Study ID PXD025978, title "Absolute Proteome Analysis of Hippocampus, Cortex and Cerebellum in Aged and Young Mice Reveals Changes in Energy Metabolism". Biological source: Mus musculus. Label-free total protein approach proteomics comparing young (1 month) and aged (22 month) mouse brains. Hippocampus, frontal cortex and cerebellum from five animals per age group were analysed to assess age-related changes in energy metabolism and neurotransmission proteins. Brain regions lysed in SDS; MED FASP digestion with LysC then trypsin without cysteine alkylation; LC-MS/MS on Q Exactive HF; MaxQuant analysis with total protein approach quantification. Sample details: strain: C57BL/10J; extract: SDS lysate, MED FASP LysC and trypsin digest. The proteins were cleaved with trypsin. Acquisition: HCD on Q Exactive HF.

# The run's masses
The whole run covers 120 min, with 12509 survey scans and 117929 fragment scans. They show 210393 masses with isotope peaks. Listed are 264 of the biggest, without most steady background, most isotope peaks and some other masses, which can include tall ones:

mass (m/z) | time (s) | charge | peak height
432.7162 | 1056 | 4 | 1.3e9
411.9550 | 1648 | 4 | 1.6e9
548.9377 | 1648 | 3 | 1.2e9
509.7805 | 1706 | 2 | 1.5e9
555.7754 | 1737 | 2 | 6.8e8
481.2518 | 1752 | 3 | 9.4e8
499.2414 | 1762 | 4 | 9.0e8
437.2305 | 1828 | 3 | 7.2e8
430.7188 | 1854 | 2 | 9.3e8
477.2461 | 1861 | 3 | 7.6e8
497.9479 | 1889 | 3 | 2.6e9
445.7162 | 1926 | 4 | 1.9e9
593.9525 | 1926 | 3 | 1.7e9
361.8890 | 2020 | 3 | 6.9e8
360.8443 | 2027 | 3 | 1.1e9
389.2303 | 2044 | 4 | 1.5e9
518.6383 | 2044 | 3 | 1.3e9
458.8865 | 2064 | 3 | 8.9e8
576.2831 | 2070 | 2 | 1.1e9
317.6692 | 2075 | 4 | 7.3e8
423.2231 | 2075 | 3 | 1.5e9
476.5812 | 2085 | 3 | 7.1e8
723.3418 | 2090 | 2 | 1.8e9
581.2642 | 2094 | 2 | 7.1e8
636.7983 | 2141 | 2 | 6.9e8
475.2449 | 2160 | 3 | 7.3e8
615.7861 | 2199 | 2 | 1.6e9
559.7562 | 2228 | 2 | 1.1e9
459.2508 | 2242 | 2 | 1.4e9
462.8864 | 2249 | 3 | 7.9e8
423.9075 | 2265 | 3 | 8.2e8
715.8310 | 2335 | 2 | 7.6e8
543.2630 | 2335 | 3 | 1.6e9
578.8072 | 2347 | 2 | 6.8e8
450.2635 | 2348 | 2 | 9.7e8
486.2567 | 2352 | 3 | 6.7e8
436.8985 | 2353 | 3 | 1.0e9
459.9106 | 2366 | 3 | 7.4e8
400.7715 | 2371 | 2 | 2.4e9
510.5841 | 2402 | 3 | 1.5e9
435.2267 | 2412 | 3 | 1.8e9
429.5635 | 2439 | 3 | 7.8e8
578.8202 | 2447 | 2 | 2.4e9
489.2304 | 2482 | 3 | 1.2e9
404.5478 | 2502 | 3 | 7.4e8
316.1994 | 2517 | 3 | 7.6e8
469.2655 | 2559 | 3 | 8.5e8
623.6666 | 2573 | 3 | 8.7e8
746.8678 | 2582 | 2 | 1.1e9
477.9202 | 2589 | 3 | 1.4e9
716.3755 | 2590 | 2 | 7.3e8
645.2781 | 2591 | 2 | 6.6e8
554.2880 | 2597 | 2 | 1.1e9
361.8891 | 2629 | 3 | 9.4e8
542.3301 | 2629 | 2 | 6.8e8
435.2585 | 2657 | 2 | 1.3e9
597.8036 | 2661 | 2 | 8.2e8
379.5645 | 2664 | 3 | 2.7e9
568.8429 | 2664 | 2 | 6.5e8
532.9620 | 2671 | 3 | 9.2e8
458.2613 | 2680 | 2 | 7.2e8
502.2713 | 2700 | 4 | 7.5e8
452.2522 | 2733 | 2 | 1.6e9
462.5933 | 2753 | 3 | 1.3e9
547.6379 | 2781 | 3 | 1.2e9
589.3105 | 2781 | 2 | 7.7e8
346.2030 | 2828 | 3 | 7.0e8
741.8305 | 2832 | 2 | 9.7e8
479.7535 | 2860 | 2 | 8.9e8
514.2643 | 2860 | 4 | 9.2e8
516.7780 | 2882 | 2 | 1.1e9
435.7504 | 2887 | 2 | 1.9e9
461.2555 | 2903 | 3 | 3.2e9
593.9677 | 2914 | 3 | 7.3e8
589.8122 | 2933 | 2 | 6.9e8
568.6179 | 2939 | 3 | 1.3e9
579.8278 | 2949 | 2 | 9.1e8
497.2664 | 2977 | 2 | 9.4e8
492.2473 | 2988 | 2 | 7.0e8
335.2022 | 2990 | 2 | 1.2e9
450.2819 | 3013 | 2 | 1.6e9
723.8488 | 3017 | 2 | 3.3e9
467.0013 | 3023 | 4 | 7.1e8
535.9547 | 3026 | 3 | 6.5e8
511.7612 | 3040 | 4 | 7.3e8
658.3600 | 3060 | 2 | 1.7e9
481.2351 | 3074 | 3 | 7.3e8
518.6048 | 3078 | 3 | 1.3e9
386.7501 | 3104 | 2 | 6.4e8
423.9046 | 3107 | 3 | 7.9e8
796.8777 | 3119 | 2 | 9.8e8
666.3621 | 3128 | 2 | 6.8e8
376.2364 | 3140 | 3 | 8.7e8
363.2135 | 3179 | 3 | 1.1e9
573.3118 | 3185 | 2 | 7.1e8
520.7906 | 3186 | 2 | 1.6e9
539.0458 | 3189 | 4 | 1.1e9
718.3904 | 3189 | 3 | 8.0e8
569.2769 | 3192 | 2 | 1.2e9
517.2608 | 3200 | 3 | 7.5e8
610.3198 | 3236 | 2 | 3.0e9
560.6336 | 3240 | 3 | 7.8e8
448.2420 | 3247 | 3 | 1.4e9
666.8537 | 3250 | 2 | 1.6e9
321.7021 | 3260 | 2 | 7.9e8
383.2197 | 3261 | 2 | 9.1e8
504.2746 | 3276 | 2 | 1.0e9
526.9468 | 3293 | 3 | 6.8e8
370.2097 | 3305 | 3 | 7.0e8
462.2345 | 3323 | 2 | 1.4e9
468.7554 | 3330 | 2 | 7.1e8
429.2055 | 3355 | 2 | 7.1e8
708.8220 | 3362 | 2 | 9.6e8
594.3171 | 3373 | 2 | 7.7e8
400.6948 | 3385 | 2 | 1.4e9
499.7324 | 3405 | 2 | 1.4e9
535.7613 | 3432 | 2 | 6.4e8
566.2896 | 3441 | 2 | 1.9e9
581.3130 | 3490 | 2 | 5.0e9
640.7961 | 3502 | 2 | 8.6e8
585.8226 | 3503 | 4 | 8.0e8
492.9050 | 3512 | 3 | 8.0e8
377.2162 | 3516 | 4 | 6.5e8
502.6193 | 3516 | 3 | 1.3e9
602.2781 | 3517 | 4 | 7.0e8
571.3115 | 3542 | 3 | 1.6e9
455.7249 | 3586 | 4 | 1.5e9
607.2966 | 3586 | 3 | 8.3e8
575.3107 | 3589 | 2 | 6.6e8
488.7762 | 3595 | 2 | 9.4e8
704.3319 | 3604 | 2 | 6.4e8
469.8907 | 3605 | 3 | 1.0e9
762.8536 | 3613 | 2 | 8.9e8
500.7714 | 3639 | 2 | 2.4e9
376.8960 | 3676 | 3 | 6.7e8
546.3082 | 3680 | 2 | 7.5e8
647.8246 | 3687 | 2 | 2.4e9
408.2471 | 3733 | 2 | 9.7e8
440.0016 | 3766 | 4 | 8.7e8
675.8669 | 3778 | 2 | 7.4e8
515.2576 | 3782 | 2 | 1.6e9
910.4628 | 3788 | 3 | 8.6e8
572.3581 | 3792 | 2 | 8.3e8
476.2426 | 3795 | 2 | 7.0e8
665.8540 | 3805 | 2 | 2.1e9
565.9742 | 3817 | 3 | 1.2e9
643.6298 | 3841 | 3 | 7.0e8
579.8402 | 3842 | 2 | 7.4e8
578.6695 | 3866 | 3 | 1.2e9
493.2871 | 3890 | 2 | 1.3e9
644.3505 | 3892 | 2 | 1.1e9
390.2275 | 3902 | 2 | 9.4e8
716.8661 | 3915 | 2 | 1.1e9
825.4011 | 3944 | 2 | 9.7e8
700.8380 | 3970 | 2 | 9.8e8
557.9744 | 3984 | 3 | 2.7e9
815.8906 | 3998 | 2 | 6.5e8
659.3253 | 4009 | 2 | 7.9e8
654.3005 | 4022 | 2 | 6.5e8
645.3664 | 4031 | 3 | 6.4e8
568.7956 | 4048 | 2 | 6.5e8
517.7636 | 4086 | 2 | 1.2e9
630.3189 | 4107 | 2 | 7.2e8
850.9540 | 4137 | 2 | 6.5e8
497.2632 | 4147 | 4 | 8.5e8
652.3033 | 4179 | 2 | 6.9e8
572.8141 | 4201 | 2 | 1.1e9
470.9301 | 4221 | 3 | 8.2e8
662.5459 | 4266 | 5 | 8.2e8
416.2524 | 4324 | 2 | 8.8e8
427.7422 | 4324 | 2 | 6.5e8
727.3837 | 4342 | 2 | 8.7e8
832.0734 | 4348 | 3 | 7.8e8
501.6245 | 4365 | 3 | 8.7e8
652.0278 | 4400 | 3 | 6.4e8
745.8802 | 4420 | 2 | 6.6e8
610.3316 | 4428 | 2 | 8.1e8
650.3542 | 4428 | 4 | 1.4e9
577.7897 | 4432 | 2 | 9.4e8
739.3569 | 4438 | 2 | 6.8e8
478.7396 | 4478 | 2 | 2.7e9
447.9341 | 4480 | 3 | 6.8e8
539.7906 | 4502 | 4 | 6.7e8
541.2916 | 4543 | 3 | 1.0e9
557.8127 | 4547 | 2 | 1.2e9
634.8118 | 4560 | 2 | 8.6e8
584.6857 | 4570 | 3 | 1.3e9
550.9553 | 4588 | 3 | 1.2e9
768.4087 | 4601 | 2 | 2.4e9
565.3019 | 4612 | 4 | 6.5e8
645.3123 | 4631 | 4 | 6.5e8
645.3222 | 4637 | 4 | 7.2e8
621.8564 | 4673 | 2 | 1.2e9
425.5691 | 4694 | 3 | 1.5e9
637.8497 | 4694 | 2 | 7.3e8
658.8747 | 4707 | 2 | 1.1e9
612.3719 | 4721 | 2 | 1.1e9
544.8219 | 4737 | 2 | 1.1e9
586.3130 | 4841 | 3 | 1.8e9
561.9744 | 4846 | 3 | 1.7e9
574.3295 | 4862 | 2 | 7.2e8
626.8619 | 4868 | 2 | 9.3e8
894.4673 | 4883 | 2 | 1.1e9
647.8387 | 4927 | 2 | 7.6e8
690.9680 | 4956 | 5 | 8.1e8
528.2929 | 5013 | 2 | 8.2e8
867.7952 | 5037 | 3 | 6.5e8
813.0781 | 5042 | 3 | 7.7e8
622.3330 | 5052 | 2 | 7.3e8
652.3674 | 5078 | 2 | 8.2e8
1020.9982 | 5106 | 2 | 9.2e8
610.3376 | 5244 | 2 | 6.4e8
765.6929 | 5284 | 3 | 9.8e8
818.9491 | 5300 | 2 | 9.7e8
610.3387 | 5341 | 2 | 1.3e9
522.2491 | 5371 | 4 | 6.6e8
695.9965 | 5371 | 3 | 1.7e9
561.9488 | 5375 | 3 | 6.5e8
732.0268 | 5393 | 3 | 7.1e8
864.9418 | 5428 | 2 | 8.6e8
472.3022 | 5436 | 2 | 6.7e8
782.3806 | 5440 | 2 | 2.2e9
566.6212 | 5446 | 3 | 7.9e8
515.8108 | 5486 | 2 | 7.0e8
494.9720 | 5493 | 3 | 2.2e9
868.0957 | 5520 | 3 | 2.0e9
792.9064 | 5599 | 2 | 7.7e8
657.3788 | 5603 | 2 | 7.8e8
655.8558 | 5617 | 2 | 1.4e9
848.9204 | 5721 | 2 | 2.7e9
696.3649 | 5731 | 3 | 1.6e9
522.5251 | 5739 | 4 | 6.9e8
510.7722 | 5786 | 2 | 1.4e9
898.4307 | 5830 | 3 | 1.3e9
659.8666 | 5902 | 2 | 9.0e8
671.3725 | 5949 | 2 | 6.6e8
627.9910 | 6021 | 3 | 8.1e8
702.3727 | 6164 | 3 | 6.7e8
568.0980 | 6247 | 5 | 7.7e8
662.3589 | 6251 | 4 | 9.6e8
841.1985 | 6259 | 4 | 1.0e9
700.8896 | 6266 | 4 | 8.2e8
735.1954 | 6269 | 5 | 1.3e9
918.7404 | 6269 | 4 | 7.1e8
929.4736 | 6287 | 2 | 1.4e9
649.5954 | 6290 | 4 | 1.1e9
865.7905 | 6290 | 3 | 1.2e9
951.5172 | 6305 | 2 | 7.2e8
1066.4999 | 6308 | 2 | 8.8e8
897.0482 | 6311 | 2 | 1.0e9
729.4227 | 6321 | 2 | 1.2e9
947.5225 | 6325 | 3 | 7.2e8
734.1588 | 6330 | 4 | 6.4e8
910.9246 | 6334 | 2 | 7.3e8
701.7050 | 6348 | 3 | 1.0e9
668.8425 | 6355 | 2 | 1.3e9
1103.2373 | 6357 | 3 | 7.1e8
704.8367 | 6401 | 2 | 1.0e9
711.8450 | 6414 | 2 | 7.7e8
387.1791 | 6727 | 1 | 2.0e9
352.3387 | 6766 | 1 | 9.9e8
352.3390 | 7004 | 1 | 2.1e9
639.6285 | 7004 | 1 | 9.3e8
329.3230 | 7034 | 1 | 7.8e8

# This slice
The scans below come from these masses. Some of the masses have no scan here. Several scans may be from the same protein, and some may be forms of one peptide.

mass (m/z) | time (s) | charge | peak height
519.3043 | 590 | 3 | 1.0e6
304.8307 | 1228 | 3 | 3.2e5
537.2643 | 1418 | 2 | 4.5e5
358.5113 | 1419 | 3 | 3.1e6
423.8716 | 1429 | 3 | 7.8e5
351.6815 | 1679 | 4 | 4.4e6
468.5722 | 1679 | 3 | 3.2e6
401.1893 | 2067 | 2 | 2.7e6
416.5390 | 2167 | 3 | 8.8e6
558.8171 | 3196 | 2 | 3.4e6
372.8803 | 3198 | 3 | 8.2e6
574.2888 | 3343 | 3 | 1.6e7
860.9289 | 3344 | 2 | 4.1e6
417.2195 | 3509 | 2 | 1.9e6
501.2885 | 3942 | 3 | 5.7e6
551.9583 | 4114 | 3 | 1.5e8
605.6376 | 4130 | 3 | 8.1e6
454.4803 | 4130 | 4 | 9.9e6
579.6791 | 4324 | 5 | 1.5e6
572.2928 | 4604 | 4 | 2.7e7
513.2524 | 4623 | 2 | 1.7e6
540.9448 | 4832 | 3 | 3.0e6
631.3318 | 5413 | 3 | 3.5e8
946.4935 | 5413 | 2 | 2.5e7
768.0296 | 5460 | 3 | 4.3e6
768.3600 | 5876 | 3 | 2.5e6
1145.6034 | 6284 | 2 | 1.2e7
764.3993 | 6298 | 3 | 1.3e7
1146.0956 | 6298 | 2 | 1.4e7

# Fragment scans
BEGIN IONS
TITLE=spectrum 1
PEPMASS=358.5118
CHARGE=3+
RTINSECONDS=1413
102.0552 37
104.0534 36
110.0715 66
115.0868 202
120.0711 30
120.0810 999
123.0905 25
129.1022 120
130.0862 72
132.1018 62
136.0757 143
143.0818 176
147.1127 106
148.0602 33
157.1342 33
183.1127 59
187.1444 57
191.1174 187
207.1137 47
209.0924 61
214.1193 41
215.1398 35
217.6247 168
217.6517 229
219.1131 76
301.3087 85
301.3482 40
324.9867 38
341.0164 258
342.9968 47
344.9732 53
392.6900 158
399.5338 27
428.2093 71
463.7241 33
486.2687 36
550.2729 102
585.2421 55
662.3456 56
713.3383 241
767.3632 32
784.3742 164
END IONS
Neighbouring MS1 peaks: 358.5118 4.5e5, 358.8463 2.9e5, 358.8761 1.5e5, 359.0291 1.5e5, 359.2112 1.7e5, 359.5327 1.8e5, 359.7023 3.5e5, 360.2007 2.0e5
Assignment: FAAAYCRSGK (high, 99%)
Assigned peaks:
mz,ion
120.0810,imm(F)
713.3383,y6
115.0868,internal AA-CO
191.1174,a2
143.0818,internal AA
784.3742,y7
392.6900,y7^2+
136.0757,imm(Y)
129.1022,y1-H2O
147.1127,y1
550.2729,y5
219.1131,b2
130.0862,y1-NH3
428.2093,y8^2+
214.1193,internal AAA
463.7241,y9^2+

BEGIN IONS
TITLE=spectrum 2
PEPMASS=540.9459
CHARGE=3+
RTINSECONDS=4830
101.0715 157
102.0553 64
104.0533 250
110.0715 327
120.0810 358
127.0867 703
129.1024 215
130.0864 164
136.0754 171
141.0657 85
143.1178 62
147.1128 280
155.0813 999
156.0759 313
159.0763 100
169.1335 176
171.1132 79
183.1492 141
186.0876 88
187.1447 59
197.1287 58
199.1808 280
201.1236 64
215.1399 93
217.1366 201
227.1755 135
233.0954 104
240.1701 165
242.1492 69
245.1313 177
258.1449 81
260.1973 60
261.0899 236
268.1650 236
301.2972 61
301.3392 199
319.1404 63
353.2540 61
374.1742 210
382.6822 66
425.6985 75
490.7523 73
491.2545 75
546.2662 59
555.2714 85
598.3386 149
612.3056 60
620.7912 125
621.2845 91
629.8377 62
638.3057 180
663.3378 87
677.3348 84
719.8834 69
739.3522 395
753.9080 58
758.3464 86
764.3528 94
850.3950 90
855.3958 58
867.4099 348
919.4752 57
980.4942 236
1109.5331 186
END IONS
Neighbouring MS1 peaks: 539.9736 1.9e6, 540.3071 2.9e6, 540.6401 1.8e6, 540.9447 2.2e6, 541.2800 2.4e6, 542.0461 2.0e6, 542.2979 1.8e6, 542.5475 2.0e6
Assignment: GPILMELQTYRYH (high, 99%)
Assigned peaks:
mz,ion
155.0813,b2
127.0867,a2
739.3522,y5
867.4099,y6
110.0715,imm(H)
156.0759,y1
199.1808,internal IL-CO
104.0533,imm(M)
980.4942,y7
261.0899,internal ME
268.1650,b3
374.1742,internal LME
217.1366,internal LM-CO
1109.5331,y8
638.3057,y4
245.1313,internal LM
136.0754,imm(Y)
240.1701,a3
101.0715,imm(Q)
227.1755,internal IL
620.7912,y9^2+
233.0954,internal ME-CO
555.2714,y8^2+
677.3348,y10^2+
491.2545,y7^2+ isotope
425.6985,y6-NH3^2+
490.7523,y7^2+
242.1492,internal LQ
102.0553,imm(E)
319.1404,y2
546.2662,y8-H2O^2+

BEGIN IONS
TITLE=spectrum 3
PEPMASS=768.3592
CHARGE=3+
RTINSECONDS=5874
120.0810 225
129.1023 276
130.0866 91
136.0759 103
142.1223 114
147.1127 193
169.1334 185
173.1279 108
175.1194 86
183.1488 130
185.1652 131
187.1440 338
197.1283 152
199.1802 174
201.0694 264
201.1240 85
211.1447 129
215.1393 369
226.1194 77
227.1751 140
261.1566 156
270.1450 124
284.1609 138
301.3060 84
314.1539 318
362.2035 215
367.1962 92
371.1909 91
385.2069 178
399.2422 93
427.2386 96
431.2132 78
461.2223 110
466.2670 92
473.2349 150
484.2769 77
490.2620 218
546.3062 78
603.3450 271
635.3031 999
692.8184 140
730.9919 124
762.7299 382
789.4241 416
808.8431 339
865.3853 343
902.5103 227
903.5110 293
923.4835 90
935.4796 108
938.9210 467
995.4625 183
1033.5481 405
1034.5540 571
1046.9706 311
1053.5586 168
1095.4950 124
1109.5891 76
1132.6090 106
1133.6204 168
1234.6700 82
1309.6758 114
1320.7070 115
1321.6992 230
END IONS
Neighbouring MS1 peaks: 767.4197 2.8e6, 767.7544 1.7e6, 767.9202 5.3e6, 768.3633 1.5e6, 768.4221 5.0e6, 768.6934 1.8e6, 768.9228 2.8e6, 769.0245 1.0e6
Assignment: LPCIFICEN[Deamidated]NRYGMGTSVER (fairly high, 95%)
Assigned peaks:
mz,ion
635.3031,y11^2+
938.9210,y16^2+
865.3853,y15^2+
808.8431,y14^2+
314.1539,b3
1046.9706,y18^2+
120.0810,imm(F)
490.2620,y4
995.4625,y17^2+
473.2349,y4-NH3
692.8184,y12^2+
183.1488,a2
211.1447,b2
1095.4950,y19^2+
461.2223,internal PCIF
136.0759,imm(Y)
427.2386,b4
399.2422,a4
175.1194,y1

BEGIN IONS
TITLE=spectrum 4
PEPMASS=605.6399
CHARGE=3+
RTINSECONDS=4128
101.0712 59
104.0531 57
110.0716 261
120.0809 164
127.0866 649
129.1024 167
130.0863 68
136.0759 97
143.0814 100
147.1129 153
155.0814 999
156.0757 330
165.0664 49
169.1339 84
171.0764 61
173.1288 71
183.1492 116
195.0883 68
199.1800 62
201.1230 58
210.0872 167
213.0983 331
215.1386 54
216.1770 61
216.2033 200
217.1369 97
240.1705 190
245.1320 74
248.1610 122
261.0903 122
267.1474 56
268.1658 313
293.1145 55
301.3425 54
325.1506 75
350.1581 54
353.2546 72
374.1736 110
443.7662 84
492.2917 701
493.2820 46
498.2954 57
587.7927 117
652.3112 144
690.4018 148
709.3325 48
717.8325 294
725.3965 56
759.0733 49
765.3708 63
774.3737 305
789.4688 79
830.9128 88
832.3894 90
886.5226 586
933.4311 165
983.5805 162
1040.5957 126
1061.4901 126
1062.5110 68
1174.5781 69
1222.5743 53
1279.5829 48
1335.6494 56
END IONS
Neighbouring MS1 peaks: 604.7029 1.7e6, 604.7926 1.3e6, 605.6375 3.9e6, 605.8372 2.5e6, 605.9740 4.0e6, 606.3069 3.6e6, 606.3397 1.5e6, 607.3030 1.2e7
Compared with scan 2, this peptide measures about 194.08 Da heavier. Recurring here: scan 2's b2, b3 and y1. Shifted by that mass, divided by the ion's charge: that scan's y4 to 832.3894 (y6 here), y5 to 933.4311 (y7 here), y6 to 1061.4901 (y8 here), y7 to 1174.5781 (y9 here), y7^2+ to 587.7927 (y9^2+ here).
Assignment: GPILMELQTYRYHGH (high, 99%)
Assigned peaks:
mz,ion
155.0814,b2
127.0866,a2
213.0983,y2
156.0757,y1
268.1658,b3
774.3737,y12^2+
717.8325,y11^2+
110.0716,imm(H)
240.1705,a3
933.4311,y7
652.3112,y10^2+
1061.4901,y8
261.0903,internal ME
587.7927,y9^2+
374.1736,internal LME
136.0759,imm(Y)
217.1369,internal LM-CO
832.3894,y6
830.9128,y13^2+
245.1320,internal LM
1174.5781,y9
195.0883,y2-H2O
765.3708,y12-H2O^2+
101.0712,imm(Q)
104.0531,imm(M)
350.1581,y3

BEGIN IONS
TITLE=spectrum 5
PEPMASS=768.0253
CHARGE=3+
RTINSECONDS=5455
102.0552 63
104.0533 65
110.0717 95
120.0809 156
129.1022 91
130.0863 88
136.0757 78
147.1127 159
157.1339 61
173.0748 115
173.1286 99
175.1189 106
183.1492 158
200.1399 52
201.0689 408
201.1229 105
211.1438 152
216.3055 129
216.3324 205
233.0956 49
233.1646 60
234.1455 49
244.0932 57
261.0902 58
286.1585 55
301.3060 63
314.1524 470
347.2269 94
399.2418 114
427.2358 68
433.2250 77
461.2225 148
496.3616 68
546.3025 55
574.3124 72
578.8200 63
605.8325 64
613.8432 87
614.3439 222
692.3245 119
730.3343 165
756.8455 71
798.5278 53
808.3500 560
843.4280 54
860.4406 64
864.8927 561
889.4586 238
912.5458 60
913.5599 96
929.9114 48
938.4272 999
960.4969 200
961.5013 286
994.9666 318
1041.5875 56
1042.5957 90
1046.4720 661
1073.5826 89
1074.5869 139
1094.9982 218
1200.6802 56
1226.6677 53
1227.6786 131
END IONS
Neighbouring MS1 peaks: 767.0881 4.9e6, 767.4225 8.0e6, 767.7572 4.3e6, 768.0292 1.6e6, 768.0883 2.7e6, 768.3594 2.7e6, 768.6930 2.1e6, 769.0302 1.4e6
Relative to scan 3, this peptide measures about 1.00 Da lighter. Shared peaks include scan 3's b2, b3, b4 and y1. Moved by the same mass, divided by the ion's charge: scan 3's y12^2+ to 692.3245, y14^2+ to 808.3500, y15^2+ to 864.8927, y16^2+ to 938.4272, y17^2+ to 994.9666.
Assignment: LPCIFICENNRYGMGTSVER (fairly high, 90%)
Assigned peaks:
mz,ion
938.4272,y16^2+
1046.4720,y18^2+
864.8927,y15^2+
808.3500,y14^2+
314.1524,b3
201.0689,internal PC
994.9666,y17^2+
1094.9982,y19^2+
730.3343,y19^3+
183.1492,a2
120.0809,imm(F)
211.1438,b2
461.2225,internal PCIF
692.3245,y12^2+
173.0748,internal PC-CO
399.2418,a4
175.1189,y1
136.0757,imm(Y)
756.8455,y13^2+
427.2358,b4
104.0533,imm(M)
102.0552,imm(E)
244.0932,internal EN
286.1585,a3
929.9114,y16-NH3^2+

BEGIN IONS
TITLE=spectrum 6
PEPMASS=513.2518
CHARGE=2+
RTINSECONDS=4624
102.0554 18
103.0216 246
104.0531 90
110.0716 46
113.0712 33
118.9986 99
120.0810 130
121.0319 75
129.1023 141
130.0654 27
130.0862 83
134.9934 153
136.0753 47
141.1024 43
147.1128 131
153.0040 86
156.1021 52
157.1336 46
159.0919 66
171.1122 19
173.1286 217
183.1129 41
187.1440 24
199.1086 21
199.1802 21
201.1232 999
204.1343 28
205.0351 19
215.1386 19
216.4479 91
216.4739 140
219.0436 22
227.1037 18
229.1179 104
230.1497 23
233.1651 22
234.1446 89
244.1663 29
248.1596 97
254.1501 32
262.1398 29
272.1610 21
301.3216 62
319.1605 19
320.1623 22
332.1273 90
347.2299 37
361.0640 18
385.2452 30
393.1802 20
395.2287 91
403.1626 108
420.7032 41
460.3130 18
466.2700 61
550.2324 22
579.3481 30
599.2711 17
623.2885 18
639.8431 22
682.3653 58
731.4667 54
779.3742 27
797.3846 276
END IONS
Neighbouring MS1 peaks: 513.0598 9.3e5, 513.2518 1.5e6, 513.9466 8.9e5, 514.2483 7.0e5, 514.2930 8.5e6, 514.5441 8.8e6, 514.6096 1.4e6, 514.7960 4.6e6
Assignment: DIDCIAFTK (high, 99%)
Assigned peaks:
mz,ion
201.1232,a2
797.3846,y7
129.1023,y1-H2O
147.1128,y1
120.0810,imm(F)
403.1626,internal DCIA
229.1179,b2
248.1596,y2
395.2287,y3
332.1273,internal IDC
130.0862,y1-NH3
466.2700,y4
682.3653,y6
579.3481,y5
779.3742,y7-H2O
230.1497,y2-H2O
219.0436,internal DC
320.1623,internal AFT

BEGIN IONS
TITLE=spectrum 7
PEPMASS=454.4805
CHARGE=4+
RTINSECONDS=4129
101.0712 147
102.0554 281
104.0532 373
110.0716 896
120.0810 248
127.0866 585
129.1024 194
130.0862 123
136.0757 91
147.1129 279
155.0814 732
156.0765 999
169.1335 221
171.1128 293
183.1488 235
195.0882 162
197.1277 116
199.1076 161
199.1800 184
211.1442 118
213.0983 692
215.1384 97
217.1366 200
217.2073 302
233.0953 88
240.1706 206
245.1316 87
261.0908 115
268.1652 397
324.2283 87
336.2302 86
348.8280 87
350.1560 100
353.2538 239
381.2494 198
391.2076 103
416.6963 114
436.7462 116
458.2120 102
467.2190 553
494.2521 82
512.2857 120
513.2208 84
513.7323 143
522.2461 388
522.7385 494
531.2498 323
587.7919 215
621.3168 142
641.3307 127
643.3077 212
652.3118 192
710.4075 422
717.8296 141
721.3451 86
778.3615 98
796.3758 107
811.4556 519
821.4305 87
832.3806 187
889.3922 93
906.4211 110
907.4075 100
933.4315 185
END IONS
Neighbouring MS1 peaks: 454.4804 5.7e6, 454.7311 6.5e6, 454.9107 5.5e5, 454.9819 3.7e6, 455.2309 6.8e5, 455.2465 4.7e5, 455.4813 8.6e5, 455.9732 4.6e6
The same neutral mass as scan 4, at another charge and at about the same time. Shared peaks include that scan's y1, y2, y3, y6, y7, y9^2+, y10^2+ and y11^2+.
Assignment: GPILMELQTYRYHGH (high, 99%)
Assigned peaks:
mz,ion
156.0765,y1
110.0716,imm(H)
155.0814,b2
213.0983,y2
127.0866,a2
467.2190,y7^2+
522.7385,y8-NH3^2+
268.1652,b3
522.2461,y8-H2O^2+
104.0532,imm(M)
531.2498,y8^2+
102.0554,imm(E)
353.2538,a4
183.1488,internal PI-CO
587.7919,y9^2+
643.3077,y10-H2O^2+
240.1706,a3
217.1366,internal LM-CO
381.2494,b4
652.3118,y10^2+
832.3806,y6
933.4315,y7
195.0882,y2-H2O
101.0712,imm(Q)
717.8296,y11^2+
641.3307,b6
512.2857,b5
211.1442,internal PI
261.0908,internal ME
416.6963,y6^2+
458.2120,y7-H2O^2+
350.1560,y3
136.0757,imm(Y)
233.0953,internal ME-CO
245.1316,internal LM
324.2283,internal PIL
513.2208,y4

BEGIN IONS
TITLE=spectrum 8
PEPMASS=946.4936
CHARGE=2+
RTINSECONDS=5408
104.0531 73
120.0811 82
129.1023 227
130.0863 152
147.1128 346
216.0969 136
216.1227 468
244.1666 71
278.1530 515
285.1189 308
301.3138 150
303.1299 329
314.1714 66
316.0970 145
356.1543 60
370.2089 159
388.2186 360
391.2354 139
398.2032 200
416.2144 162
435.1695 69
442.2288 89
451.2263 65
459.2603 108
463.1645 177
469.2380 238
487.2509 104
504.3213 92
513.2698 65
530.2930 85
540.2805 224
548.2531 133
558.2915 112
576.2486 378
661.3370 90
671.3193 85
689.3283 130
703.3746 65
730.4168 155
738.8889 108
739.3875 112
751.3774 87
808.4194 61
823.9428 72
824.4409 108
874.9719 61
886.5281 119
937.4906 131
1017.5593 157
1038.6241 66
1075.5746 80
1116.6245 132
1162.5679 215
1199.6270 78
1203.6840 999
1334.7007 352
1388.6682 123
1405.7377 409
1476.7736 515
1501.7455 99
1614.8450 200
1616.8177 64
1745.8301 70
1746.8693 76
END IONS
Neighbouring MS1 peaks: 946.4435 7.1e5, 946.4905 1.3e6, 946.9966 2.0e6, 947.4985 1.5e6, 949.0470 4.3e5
Assignment: SGTGIAAMSVMRPELIMK (high, 99%)
Assigned peaks:
mz,ion
278.1530,y2
1476.7736,y13
1405.7377,y12
388.2186,a5
1334.7007,y11
147.1128,y1
303.1299,b4
285.1189,b4-H2O
469.2380,b6-H2O
129.1023,y1-H2O
540.2805,b7-H2O
1162.5679,b12
398.2032,b5-H2O
1614.8450,b16
416.2144,b5
1017.5593,y8
730.4168,y6
130.0863,y1-NH3
391.2354,y3
216.0969,internal GTG
1116.6245,y9
937.4906,precursor-H2O^2+
689.3283,b8
1388.6682,b14
558.2915,b7
739.3875,y13^2+ isotope
738.8889,y13^2+
824.4409,y15^2+ isotope
487.2509,b6
1501.7455,b15
504.3213,y4
661.3370,a8
751.3774,b15^2+
530.2930,a7
671.3193,b8-H2O
104.0531,imm(M)
823.9428,y15^2+
703.3746,y12^2+

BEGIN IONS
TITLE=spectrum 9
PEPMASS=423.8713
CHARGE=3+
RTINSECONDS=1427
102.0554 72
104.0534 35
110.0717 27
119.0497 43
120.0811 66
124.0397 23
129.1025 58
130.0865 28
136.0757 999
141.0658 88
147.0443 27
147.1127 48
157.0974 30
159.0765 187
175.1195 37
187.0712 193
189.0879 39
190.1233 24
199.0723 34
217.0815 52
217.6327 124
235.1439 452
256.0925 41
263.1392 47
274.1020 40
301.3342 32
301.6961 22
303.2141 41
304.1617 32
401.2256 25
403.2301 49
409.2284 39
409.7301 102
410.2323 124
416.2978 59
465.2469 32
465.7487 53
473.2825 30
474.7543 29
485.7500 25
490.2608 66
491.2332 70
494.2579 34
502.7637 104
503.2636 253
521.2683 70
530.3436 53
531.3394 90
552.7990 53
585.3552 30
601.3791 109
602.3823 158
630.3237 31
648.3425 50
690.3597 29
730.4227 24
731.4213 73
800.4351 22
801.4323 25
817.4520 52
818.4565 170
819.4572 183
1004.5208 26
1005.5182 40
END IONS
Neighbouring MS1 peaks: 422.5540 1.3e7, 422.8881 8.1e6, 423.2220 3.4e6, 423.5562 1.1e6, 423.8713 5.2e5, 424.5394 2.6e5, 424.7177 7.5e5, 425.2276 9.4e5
Assignment: NRYGMGTSVER (fairly high, 85%)
Assigned peaks:
mz,ion
136.0757,imm(Y)
102.0554,imm(E)
491.2332,b4
490.2608,y4
648.3425,y6
403.2301,y3
175.1195,y1
104.0534,imm(M)
304.1617,y2
630.3237,y6-H2O

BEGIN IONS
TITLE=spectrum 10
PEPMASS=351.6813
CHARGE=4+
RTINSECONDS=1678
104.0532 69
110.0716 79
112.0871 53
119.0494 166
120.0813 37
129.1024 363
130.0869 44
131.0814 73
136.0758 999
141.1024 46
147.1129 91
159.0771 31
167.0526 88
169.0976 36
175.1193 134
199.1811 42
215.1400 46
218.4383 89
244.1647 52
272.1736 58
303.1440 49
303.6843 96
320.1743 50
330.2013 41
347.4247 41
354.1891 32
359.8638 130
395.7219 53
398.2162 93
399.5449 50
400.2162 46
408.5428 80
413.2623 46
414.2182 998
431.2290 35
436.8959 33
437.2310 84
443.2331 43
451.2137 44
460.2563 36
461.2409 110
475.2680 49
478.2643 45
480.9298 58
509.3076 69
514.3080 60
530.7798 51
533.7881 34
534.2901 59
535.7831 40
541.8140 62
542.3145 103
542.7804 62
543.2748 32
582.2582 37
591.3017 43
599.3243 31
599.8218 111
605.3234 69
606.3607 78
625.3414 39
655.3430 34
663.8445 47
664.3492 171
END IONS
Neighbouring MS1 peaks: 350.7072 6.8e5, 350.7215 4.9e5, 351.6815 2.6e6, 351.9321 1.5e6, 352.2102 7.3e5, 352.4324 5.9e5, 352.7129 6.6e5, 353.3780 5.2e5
Assignment: YYRMMQTVRR (high, 99%)
Assigned peaks:
mz,ion
136.0758,imm(Y)
414.2182,y9^3+
175.1193,y1
359.8638,y8^3+
461.2409,y7^2+
104.0532,imm(M)
514.3080,y4-NH3
395.7219,y6^2+
112.0871,imm(R-NH3)
530.7798,y8-NH3^2+
320.1743,internal YR
413.2623,y3-NH3
451.2137,internal YRM
330.2013,y5^2+
347.4247,precursor-NH3^4+

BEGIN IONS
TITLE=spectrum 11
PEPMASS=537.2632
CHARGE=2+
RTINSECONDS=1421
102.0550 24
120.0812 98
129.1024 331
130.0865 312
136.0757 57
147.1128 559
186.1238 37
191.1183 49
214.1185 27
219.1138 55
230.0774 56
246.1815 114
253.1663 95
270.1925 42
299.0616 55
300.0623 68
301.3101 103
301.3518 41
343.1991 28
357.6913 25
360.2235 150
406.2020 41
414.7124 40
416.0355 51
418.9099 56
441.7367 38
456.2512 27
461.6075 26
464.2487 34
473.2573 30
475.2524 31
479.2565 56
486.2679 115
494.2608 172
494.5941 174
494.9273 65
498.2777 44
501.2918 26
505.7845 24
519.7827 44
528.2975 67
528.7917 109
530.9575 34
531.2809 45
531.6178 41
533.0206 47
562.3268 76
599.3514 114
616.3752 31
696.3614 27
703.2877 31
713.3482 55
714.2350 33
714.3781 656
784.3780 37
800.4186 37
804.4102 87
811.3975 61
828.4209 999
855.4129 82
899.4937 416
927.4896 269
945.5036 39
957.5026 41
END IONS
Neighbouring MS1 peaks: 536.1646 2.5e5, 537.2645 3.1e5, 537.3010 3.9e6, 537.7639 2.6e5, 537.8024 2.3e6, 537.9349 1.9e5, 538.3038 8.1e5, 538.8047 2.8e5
Same neutral mass as scan 1, in a different charge state and at about the same time. The peaks in common include that scan's b2, y1, y6 and y7.
Assignment: FAAAYCRSGK (fairly high, 90%)
Assigned peaks:
mz,ion
147.1128,y1
129.1024,y1-H2O
130.0865,y1-NH3
120.0812,imm(F)
855.4129,y8
136.0757,imm(Y)
219.1138,b2
713.3482,y6
191.1183,a2
186.1238,y2-H2O
784.3780,y7

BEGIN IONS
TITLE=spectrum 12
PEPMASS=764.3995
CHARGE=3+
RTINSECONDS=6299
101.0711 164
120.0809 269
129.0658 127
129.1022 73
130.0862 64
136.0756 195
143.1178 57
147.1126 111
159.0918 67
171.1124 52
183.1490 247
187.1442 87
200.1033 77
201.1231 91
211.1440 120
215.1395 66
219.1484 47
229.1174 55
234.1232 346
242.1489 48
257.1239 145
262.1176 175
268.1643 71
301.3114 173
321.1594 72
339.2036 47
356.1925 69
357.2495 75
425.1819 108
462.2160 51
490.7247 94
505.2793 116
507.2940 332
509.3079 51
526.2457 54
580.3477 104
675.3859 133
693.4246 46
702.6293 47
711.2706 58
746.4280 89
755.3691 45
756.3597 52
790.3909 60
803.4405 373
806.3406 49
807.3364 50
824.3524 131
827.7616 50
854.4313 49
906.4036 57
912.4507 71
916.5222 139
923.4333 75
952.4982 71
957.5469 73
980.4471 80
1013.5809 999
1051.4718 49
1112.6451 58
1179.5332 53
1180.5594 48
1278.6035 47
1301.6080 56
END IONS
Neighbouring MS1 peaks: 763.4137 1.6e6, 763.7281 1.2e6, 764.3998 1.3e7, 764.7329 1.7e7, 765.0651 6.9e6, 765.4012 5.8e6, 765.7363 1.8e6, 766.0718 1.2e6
Assignment: NFYGGN[Deamidated]GIVGAQVPLGAGIALACK (fairly high, 95%)
Assigned peaks:
mz,ion
1013.5809,y11
803.4405,y9
234.1232,a2
507.2940,y11^2+
120.0809,imm(F)
183.1490,internal PL-CO
136.0756,imm(Y)
262.1176,b2
101.0711,imm(Q)
257.1239,internal GAQ
916.5222,y10
675.3859,y7
824.3524,b8
129.0658,internal GA
211.1440,internal PL
505.2793,y5
147.1126,y1
425.1819,b3
746.4280,y8
980.4471,b10
200.1033,internal AQ
923.4333,b9
129.1022,y1-H2O
321.1594,y3
268.1643,internal PLG
356.1925,internal VGAQ
130.0862,y1-NH3
1112.6451,y12
711.2706,b7
906.4036,b9-NH3
143.1178,internal GI-CO
1179.5332,b12
171.1124,internal GI
509.3079,internal PLGAGI
807.3364,b8-NH3
806.3406,b8-H2O
1051.4718,b11
242.1489,internal LGA
1278.6035,b13
339.2036,internal PLGA

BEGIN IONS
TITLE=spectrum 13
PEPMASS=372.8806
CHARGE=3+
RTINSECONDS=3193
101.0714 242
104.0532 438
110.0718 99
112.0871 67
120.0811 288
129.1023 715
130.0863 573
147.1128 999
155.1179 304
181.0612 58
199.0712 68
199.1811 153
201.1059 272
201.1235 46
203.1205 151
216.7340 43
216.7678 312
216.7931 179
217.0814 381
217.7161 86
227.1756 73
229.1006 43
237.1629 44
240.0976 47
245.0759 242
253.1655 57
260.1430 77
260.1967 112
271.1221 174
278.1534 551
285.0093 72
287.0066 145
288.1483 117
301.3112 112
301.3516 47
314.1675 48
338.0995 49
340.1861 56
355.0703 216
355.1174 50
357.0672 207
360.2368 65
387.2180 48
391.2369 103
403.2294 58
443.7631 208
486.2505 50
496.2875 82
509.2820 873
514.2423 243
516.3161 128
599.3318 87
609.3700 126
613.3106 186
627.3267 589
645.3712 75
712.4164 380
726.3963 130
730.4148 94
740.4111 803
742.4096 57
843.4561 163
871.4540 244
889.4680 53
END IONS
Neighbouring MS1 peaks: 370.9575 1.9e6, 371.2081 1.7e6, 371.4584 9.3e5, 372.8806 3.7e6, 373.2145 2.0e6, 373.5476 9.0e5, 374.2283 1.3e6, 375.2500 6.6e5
Against scan 8, this peptide measures about 775.35 Da lighter. Shared peaks include scan 8's y1, y2, y3 and y6. Moved by the same mass: that scan's b12 to 387.2180 (b3 here), b14 to 613.3106 (b5 here), b15 to 726.3963 (b6 here).
Assignment: VMRPELIMK (high, 99%)
Assigned peaks:
mz,ion
147.1128,y1
509.2820,y8^2+
129.1023,y1-H2O
130.0863,y1-NH3
278.1534,y2
104.0532,imm(M)
514.2423,internal MRPE
443.7631,y7^2+
613.3106,b5
203.1205,a2
726.3963,b6
391.2369,y3
730.4148,y6
496.2875,internal RPEL
260.1430,y2-H2O
112.0871,imm(R-NH3)
340.1861,internal PEL
387.2180,b3

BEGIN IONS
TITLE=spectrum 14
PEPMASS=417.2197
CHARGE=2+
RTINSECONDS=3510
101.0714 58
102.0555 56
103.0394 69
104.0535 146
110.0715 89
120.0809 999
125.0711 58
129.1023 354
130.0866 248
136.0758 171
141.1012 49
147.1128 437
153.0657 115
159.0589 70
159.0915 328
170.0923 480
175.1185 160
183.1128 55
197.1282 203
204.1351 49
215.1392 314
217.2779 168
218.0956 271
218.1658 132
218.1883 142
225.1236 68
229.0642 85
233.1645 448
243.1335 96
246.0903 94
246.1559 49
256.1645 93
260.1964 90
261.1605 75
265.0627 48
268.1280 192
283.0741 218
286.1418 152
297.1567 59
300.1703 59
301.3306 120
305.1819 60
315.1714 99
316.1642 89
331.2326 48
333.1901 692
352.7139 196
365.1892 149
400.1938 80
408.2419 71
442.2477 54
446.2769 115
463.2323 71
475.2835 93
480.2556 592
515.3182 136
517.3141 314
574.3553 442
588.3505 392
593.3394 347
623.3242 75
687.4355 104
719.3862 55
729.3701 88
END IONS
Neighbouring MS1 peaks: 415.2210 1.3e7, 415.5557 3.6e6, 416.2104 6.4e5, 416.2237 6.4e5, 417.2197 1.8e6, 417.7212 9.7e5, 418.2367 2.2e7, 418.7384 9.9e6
Assignment: NMAALWK (high, 99%)
Assigned peaks:
mz,ion
333.1901,y2
147.1128,y1
588.3505,y5
129.1023,y1-H2O
159.0915,imm(W)
517.3141,y4
218.0956,a2
130.0866,y1-NH3
104.0535,imm(M)
446.2769,y3
246.0903,b2
256.1645,internal AAL
316.1642,y2-NH3
229.0642,b2-NH3
719.3862,y6
442.2477,internal AALW

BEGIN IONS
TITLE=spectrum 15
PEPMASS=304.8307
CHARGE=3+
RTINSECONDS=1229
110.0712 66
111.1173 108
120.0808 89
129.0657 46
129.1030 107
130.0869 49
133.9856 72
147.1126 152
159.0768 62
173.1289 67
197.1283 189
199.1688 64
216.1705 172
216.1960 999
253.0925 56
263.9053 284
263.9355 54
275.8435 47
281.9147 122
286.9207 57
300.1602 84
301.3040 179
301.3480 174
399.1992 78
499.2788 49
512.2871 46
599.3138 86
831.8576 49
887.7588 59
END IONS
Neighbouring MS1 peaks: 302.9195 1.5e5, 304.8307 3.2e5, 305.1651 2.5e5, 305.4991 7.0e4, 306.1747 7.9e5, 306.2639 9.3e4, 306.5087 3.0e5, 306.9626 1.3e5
Assignment: ELASLHDK (high, 99%)
Assigned peaks:
mz,ion
147.1126,y1
129.1030,y1-H2O
599.3138,y5
300.1602,y5^2+
399.1992,y3
110.0712,imm(H)
130.0869,y1-NH3
512.2871,y4

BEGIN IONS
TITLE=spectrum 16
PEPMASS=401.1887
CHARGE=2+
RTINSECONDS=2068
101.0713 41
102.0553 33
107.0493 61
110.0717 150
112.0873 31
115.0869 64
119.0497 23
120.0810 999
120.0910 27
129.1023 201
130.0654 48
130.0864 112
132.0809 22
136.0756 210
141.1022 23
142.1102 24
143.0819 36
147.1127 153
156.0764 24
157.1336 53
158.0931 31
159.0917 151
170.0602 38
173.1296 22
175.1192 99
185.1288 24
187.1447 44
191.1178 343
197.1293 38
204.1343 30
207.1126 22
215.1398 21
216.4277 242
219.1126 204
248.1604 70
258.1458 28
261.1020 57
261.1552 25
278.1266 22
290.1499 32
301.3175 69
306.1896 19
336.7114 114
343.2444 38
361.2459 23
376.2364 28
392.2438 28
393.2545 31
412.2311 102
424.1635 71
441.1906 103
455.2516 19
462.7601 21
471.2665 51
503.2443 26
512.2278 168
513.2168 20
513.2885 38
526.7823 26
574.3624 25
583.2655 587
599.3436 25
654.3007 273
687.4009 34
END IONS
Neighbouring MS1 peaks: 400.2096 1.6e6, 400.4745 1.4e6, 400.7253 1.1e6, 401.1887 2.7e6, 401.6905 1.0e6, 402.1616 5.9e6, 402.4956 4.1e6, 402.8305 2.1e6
Against scan 11, this peptide measures about 272.15 Da lighter. Recurring here: scan 11's b2. Shifted by that mass: scan 11's y6 to 441.1906 (y3 here), y7 to 512.2278 (y4 here), y8 to 583.2655 (y5 here).
Assignment: FAAAYCR (high, 99%)
Assigned peaks:
mz,ion
120.0810,imm(F)
583.2655,y5
191.1178,a2
654.3007,y6
136.0756,imm(Y)
219.1126,b2
512.2278,y4
441.1906,y3
175.1192,y1
424.1635,y3-NH3
115.0869,internal AA-CO
261.1020,y2-NH3
143.0819,internal AA
290.1499,b3
158.0931,y1-NH3
112.0873,imm(R-NH3)
278.1266,y2

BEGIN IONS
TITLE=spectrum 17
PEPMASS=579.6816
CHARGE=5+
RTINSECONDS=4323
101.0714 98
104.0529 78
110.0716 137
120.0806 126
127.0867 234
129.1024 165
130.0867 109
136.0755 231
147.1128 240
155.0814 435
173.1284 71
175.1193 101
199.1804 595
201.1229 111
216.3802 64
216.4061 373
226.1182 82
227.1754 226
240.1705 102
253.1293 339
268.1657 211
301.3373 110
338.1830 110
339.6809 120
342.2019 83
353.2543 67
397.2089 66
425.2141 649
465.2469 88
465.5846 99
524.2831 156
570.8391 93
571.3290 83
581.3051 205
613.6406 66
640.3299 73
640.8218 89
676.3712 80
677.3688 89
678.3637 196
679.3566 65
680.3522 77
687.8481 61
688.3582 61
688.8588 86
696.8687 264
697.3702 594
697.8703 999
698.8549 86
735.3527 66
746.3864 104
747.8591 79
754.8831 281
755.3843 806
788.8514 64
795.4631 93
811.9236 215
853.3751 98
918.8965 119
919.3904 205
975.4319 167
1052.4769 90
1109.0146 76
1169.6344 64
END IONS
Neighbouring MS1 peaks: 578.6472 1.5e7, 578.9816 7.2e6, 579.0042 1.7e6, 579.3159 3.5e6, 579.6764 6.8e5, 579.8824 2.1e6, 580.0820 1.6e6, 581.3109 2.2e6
Assignment: GPILMELQTYRYHGHSMSDPGVSYR (fairly high, 90%)
Assigned peaks:
mz,ion
425.2141,y3
155.0814,b2
127.0867,a2
136.0755,imm(Y)
268.1657,b3
581.3051,y5
678.3637,y6
524.2831,y4
110.0716,imm(H)
339.6809,y6^2+
338.1830,y2
240.1705,a3
175.1193,y1
101.0714,imm(Q)
104.0529,imm(M)
1109.0146,b19^2+

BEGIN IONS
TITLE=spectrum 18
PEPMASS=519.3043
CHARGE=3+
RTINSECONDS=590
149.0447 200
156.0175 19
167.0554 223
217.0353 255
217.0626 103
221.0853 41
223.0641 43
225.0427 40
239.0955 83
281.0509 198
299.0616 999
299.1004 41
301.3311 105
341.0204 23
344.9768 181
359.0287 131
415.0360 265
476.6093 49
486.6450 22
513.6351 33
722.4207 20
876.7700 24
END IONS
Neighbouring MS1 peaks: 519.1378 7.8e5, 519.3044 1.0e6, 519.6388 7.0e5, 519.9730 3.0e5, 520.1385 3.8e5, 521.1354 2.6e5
Assignment: none found

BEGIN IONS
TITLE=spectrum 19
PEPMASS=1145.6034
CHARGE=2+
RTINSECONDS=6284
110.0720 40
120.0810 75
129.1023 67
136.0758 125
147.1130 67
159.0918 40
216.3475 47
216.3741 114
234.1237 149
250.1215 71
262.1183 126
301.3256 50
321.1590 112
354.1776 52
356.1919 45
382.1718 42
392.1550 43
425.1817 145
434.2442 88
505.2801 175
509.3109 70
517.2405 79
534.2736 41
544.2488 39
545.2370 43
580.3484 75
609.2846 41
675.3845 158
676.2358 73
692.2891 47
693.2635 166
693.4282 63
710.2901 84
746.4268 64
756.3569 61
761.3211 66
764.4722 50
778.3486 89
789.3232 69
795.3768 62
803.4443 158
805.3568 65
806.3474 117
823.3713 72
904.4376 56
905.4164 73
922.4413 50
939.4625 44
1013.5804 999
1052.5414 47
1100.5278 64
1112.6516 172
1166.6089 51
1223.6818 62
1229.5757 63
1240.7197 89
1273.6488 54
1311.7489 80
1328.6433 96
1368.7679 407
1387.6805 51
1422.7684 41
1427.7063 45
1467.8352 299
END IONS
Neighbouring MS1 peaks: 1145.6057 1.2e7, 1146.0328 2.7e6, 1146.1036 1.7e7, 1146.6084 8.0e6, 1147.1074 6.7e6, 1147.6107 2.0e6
Relative to scan 12, this peptide measures about 0.98 Da lighter. Recurring here: that scan's y1, y3, y5, y7, y8, y9, y11 and y12. Shifted by that mass: that scan's b7 to 710.2901, b8 to 823.3713, b9 to 922.4413.
Assignment: NFYGGNGIVGAQVPLGAGIALACK (high, 99%)
Assigned peaks:
mz,ion
1013.5804,y11
1368.7679,y15
1467.8352,y16
505.2801,y5
1112.6516,y12
693.2635,b7-NH3
675.3845,y7
803.4443,y9
234.1237,a2
425.1817,b3
262.1183,b2
136.0758,imm(Y)
806.3474,b8-NH3
321.1590,y3
434.2442,y4
710.2901,b7
1311.7489,y14
120.0810,imm(F)
905.4164,b9-NH3
823.3713,b8
250.1215,y2
509.3109,internal PLGAGI
129.1023,y1-H2O
147.1130,y1
805.3568,b8-H2O
746.4268,y8
795.3768,a8
1223.6818,y13-NH3
904.4376,b9-H2O
922.4413,b9
356.1919,internal VGAQ
392.1550,internal YGGN
Probably mixed in: WGEAGAEYVVESTGVFTTMEK, 2+, precursor 1146.03. Ions: y6 756.3569, y10 1100.5278, y11 1229.5757, y12 1328.6433, y13 1427.7063

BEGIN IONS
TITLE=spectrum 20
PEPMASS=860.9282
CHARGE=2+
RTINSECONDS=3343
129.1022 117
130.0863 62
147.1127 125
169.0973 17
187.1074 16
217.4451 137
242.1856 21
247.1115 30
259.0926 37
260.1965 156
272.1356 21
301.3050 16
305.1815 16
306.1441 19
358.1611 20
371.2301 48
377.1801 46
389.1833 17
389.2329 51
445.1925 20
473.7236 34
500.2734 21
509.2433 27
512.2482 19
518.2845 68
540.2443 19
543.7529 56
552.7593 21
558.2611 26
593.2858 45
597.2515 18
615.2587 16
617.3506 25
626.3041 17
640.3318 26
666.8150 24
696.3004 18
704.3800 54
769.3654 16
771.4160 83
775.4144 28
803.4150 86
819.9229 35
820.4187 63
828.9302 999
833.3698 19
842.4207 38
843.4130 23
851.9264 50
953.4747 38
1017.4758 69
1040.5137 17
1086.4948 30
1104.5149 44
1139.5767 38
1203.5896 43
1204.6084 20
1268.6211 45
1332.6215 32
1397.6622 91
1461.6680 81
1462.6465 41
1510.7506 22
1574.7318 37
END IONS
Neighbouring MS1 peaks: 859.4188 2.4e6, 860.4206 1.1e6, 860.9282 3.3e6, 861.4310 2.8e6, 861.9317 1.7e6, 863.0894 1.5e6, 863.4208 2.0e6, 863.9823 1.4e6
Assignment: DRM[Oxidation]VNSNLASVEELK (high, 99%)
Assigned peaks:
mz,ion
828.9302,precursor-CH4SO^2+
260.1965,y2
147.1127,y1
129.1022,y1-H2O
1397.6622,b13-CH4SO
803.4150,y14^2+
771.4160,y14-CH4SO^2+
1461.6680,b13
1017.4758,b9
518.2845,y4
130.0863,y1-NH3
543.7529,b10-H2O^2+
704.3800,y6
389.2329,y3
851.9264,precursor-H2O^2+
371.2301,y3-H2O
1268.6211,b12-CH4SO
593.2858,b11-H2O^2+
1104.5149,b10
1203.5896,b11
953.4747,b9-CH4SO
1139.5767,b11-CH4SO
1574.7318,b14
473.7236,b8^2+
1332.6215,b12
1086.4948,b10-H2O
775.4144,y7
509.2433,b9^2+
617.3506,y5
666.8150,b12^2+
1510.7506,b14-CH4SO
242.1856,y2-H2O
272.1356,b2
552.7593,b10^2+
500.2734,y4-H2O
445.1925,internal SVEE
358.1611,internal VEE
833.3698,b7
1040.5137,b10-CH4SO
615.2587,b5-NH3

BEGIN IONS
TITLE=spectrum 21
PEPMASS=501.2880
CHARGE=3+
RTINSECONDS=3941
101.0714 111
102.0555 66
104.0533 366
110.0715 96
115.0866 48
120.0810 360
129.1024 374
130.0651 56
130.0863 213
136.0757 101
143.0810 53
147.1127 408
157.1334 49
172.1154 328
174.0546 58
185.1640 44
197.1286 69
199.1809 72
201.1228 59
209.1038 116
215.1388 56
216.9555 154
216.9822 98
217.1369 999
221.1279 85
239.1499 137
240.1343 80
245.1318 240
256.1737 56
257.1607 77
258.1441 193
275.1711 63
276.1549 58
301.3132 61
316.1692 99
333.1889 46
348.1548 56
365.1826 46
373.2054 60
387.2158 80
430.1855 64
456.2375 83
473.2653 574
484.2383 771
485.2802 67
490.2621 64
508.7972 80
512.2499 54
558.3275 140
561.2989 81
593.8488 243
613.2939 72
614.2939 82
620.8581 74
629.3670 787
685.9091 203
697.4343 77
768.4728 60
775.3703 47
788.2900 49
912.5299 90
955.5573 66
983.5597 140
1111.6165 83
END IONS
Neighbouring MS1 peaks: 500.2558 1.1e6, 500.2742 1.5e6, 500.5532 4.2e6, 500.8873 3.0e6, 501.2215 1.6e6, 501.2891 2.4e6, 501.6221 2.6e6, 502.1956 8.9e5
Assignment: MLAAVSRVLAGSAQK (high, 99%)
Assigned peaks:
mz,ion
217.1369,a2
629.3670,y13^2+
147.1127,y1
129.1024,y1-H2O
104.0533,imm(M)
593.8488,y12^2+
245.1318,b2
130.0863,y1-NH3
685.9091,y14^2+
258.1441,y2-NH3
558.3275,y11^2+
101.0714,imm(Q)
316.1692,b3
912.5299,y9-NH3
561.2989,y6
508.7972,y10^2+
257.1607,y2-H2O
620.8581,y13-NH3^2+
490.2621,y5
275.1711,y2
143.0810,internal AA
115.0866,internal AA-CO

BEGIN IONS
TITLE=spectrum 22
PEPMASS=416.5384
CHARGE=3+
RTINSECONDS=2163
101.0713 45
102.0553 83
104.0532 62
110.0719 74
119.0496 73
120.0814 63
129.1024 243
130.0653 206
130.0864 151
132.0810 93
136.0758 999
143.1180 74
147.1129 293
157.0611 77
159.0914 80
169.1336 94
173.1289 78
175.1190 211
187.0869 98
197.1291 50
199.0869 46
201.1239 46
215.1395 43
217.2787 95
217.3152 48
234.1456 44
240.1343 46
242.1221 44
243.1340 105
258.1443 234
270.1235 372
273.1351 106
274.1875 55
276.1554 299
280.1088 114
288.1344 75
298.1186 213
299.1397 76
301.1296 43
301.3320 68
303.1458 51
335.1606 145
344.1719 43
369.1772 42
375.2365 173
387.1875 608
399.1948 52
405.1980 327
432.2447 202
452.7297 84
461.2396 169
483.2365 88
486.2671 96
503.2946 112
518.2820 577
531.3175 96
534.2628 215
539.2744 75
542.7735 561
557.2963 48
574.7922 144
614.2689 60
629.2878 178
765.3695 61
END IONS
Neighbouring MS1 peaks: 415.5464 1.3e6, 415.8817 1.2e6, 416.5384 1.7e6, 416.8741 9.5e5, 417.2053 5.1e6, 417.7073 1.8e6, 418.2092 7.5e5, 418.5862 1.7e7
Assignment: YYRMMQTVR (high, 99%)
Assigned peaks:
mz,ion
136.0758,imm(Y)
542.7735,y8^2+
534.2628,y8-NH3^2+
175.1190,y1
375.2365,y3
461.2396,y7^2+
503.2946,y4
486.2671,y4-NH3
483.2365,b3
452.7297,y7-NH3^2+
299.1397,a2
104.0532,imm(M)
765.3695,y6
614.2689,b4
274.1875,y2
101.0713,imm(Q)
242.1221,b3^2+

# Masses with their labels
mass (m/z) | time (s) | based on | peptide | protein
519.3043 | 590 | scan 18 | unlabelled | -
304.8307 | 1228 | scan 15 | ELASLHDK | Stx16
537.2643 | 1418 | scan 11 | FAAAYCRSGK | Pdha1
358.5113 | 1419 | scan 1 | FAAAYCRSGK | Pdha1
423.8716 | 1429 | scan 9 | NRYGMGTSVER | Pdha1
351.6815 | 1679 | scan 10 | YYRMMQTVRR | Pdha1
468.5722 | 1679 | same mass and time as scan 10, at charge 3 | YYRMMQTVRR | Pdha1
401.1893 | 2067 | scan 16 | FAAAYCR | Pdha1
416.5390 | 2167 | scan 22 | YYRMMQTVR | Pdha1
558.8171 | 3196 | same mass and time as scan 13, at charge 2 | VMRPELIMK | Atp6v0c
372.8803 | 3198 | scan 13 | VMRPELIMK | Atp6v0c
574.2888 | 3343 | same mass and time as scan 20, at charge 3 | DRM[Oxidation]VNSNLASVEELK | Pdha1
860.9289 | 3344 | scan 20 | DRM[Oxidation]VNSNLASVEELK | Pdha1
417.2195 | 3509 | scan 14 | NMAALWK | Pdha1
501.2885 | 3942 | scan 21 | MLAAVSRVLAGSAQK | Pdha1
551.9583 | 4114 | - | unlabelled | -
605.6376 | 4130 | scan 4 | GPILMELQTYRYHGH | Pdha1
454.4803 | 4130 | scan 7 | GPILMELQTYRYHGH | Pdha1
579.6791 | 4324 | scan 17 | GPILMELQTYRYHGHSMSDPGVSYR | Pdha1
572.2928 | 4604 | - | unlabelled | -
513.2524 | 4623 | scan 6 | DIDCIAFTK | Osgep
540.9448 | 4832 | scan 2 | GPILMELQTYRYH | Pdha1
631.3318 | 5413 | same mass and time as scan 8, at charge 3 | SGTGIAAMSVMRPELIMK | Atp6v0c
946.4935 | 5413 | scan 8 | SGTGIAAMSVMRPELIMK | Atp6v0c
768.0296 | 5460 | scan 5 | LPCIFICENNRYGMGTSVER | Pdha1
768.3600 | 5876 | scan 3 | LPCIFICEN[Deamidated]NRYGMGTSVER | Pdha1
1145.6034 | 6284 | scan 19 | NFYGGNGIVGAQVPLGAGIALACK | Pdha1
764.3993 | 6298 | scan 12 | NFYGGN[Deamidated]GIVGAQVPLGAGIALACK | Pdha1
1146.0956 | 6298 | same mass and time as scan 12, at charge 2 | NFYGGN[Deamidated]GIVGAQVPLGAGIALACK | Pdha1

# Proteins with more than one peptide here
- Scans 1, 2, 3, 4, 5, 7, 9, 10, 11, 12, 14, 16, 17, 19, 20, 21 and 22: 13 peptides of Pyruvate dehydrogenase E1 component subunit alpha, somatic form, mitochondrial (Pdha1, P35486). These scans cover residues 4-18, 64-73, 159-182, 209-235, 268-302 and 322-336 of its 390 residues.
- Scans 8 and 13: 2 peptides of V-type proton ATPase 16 kDa proteolipid subunit c (Atp6v0c, P63082). These scans cover residues 37-54 of its 155 residues.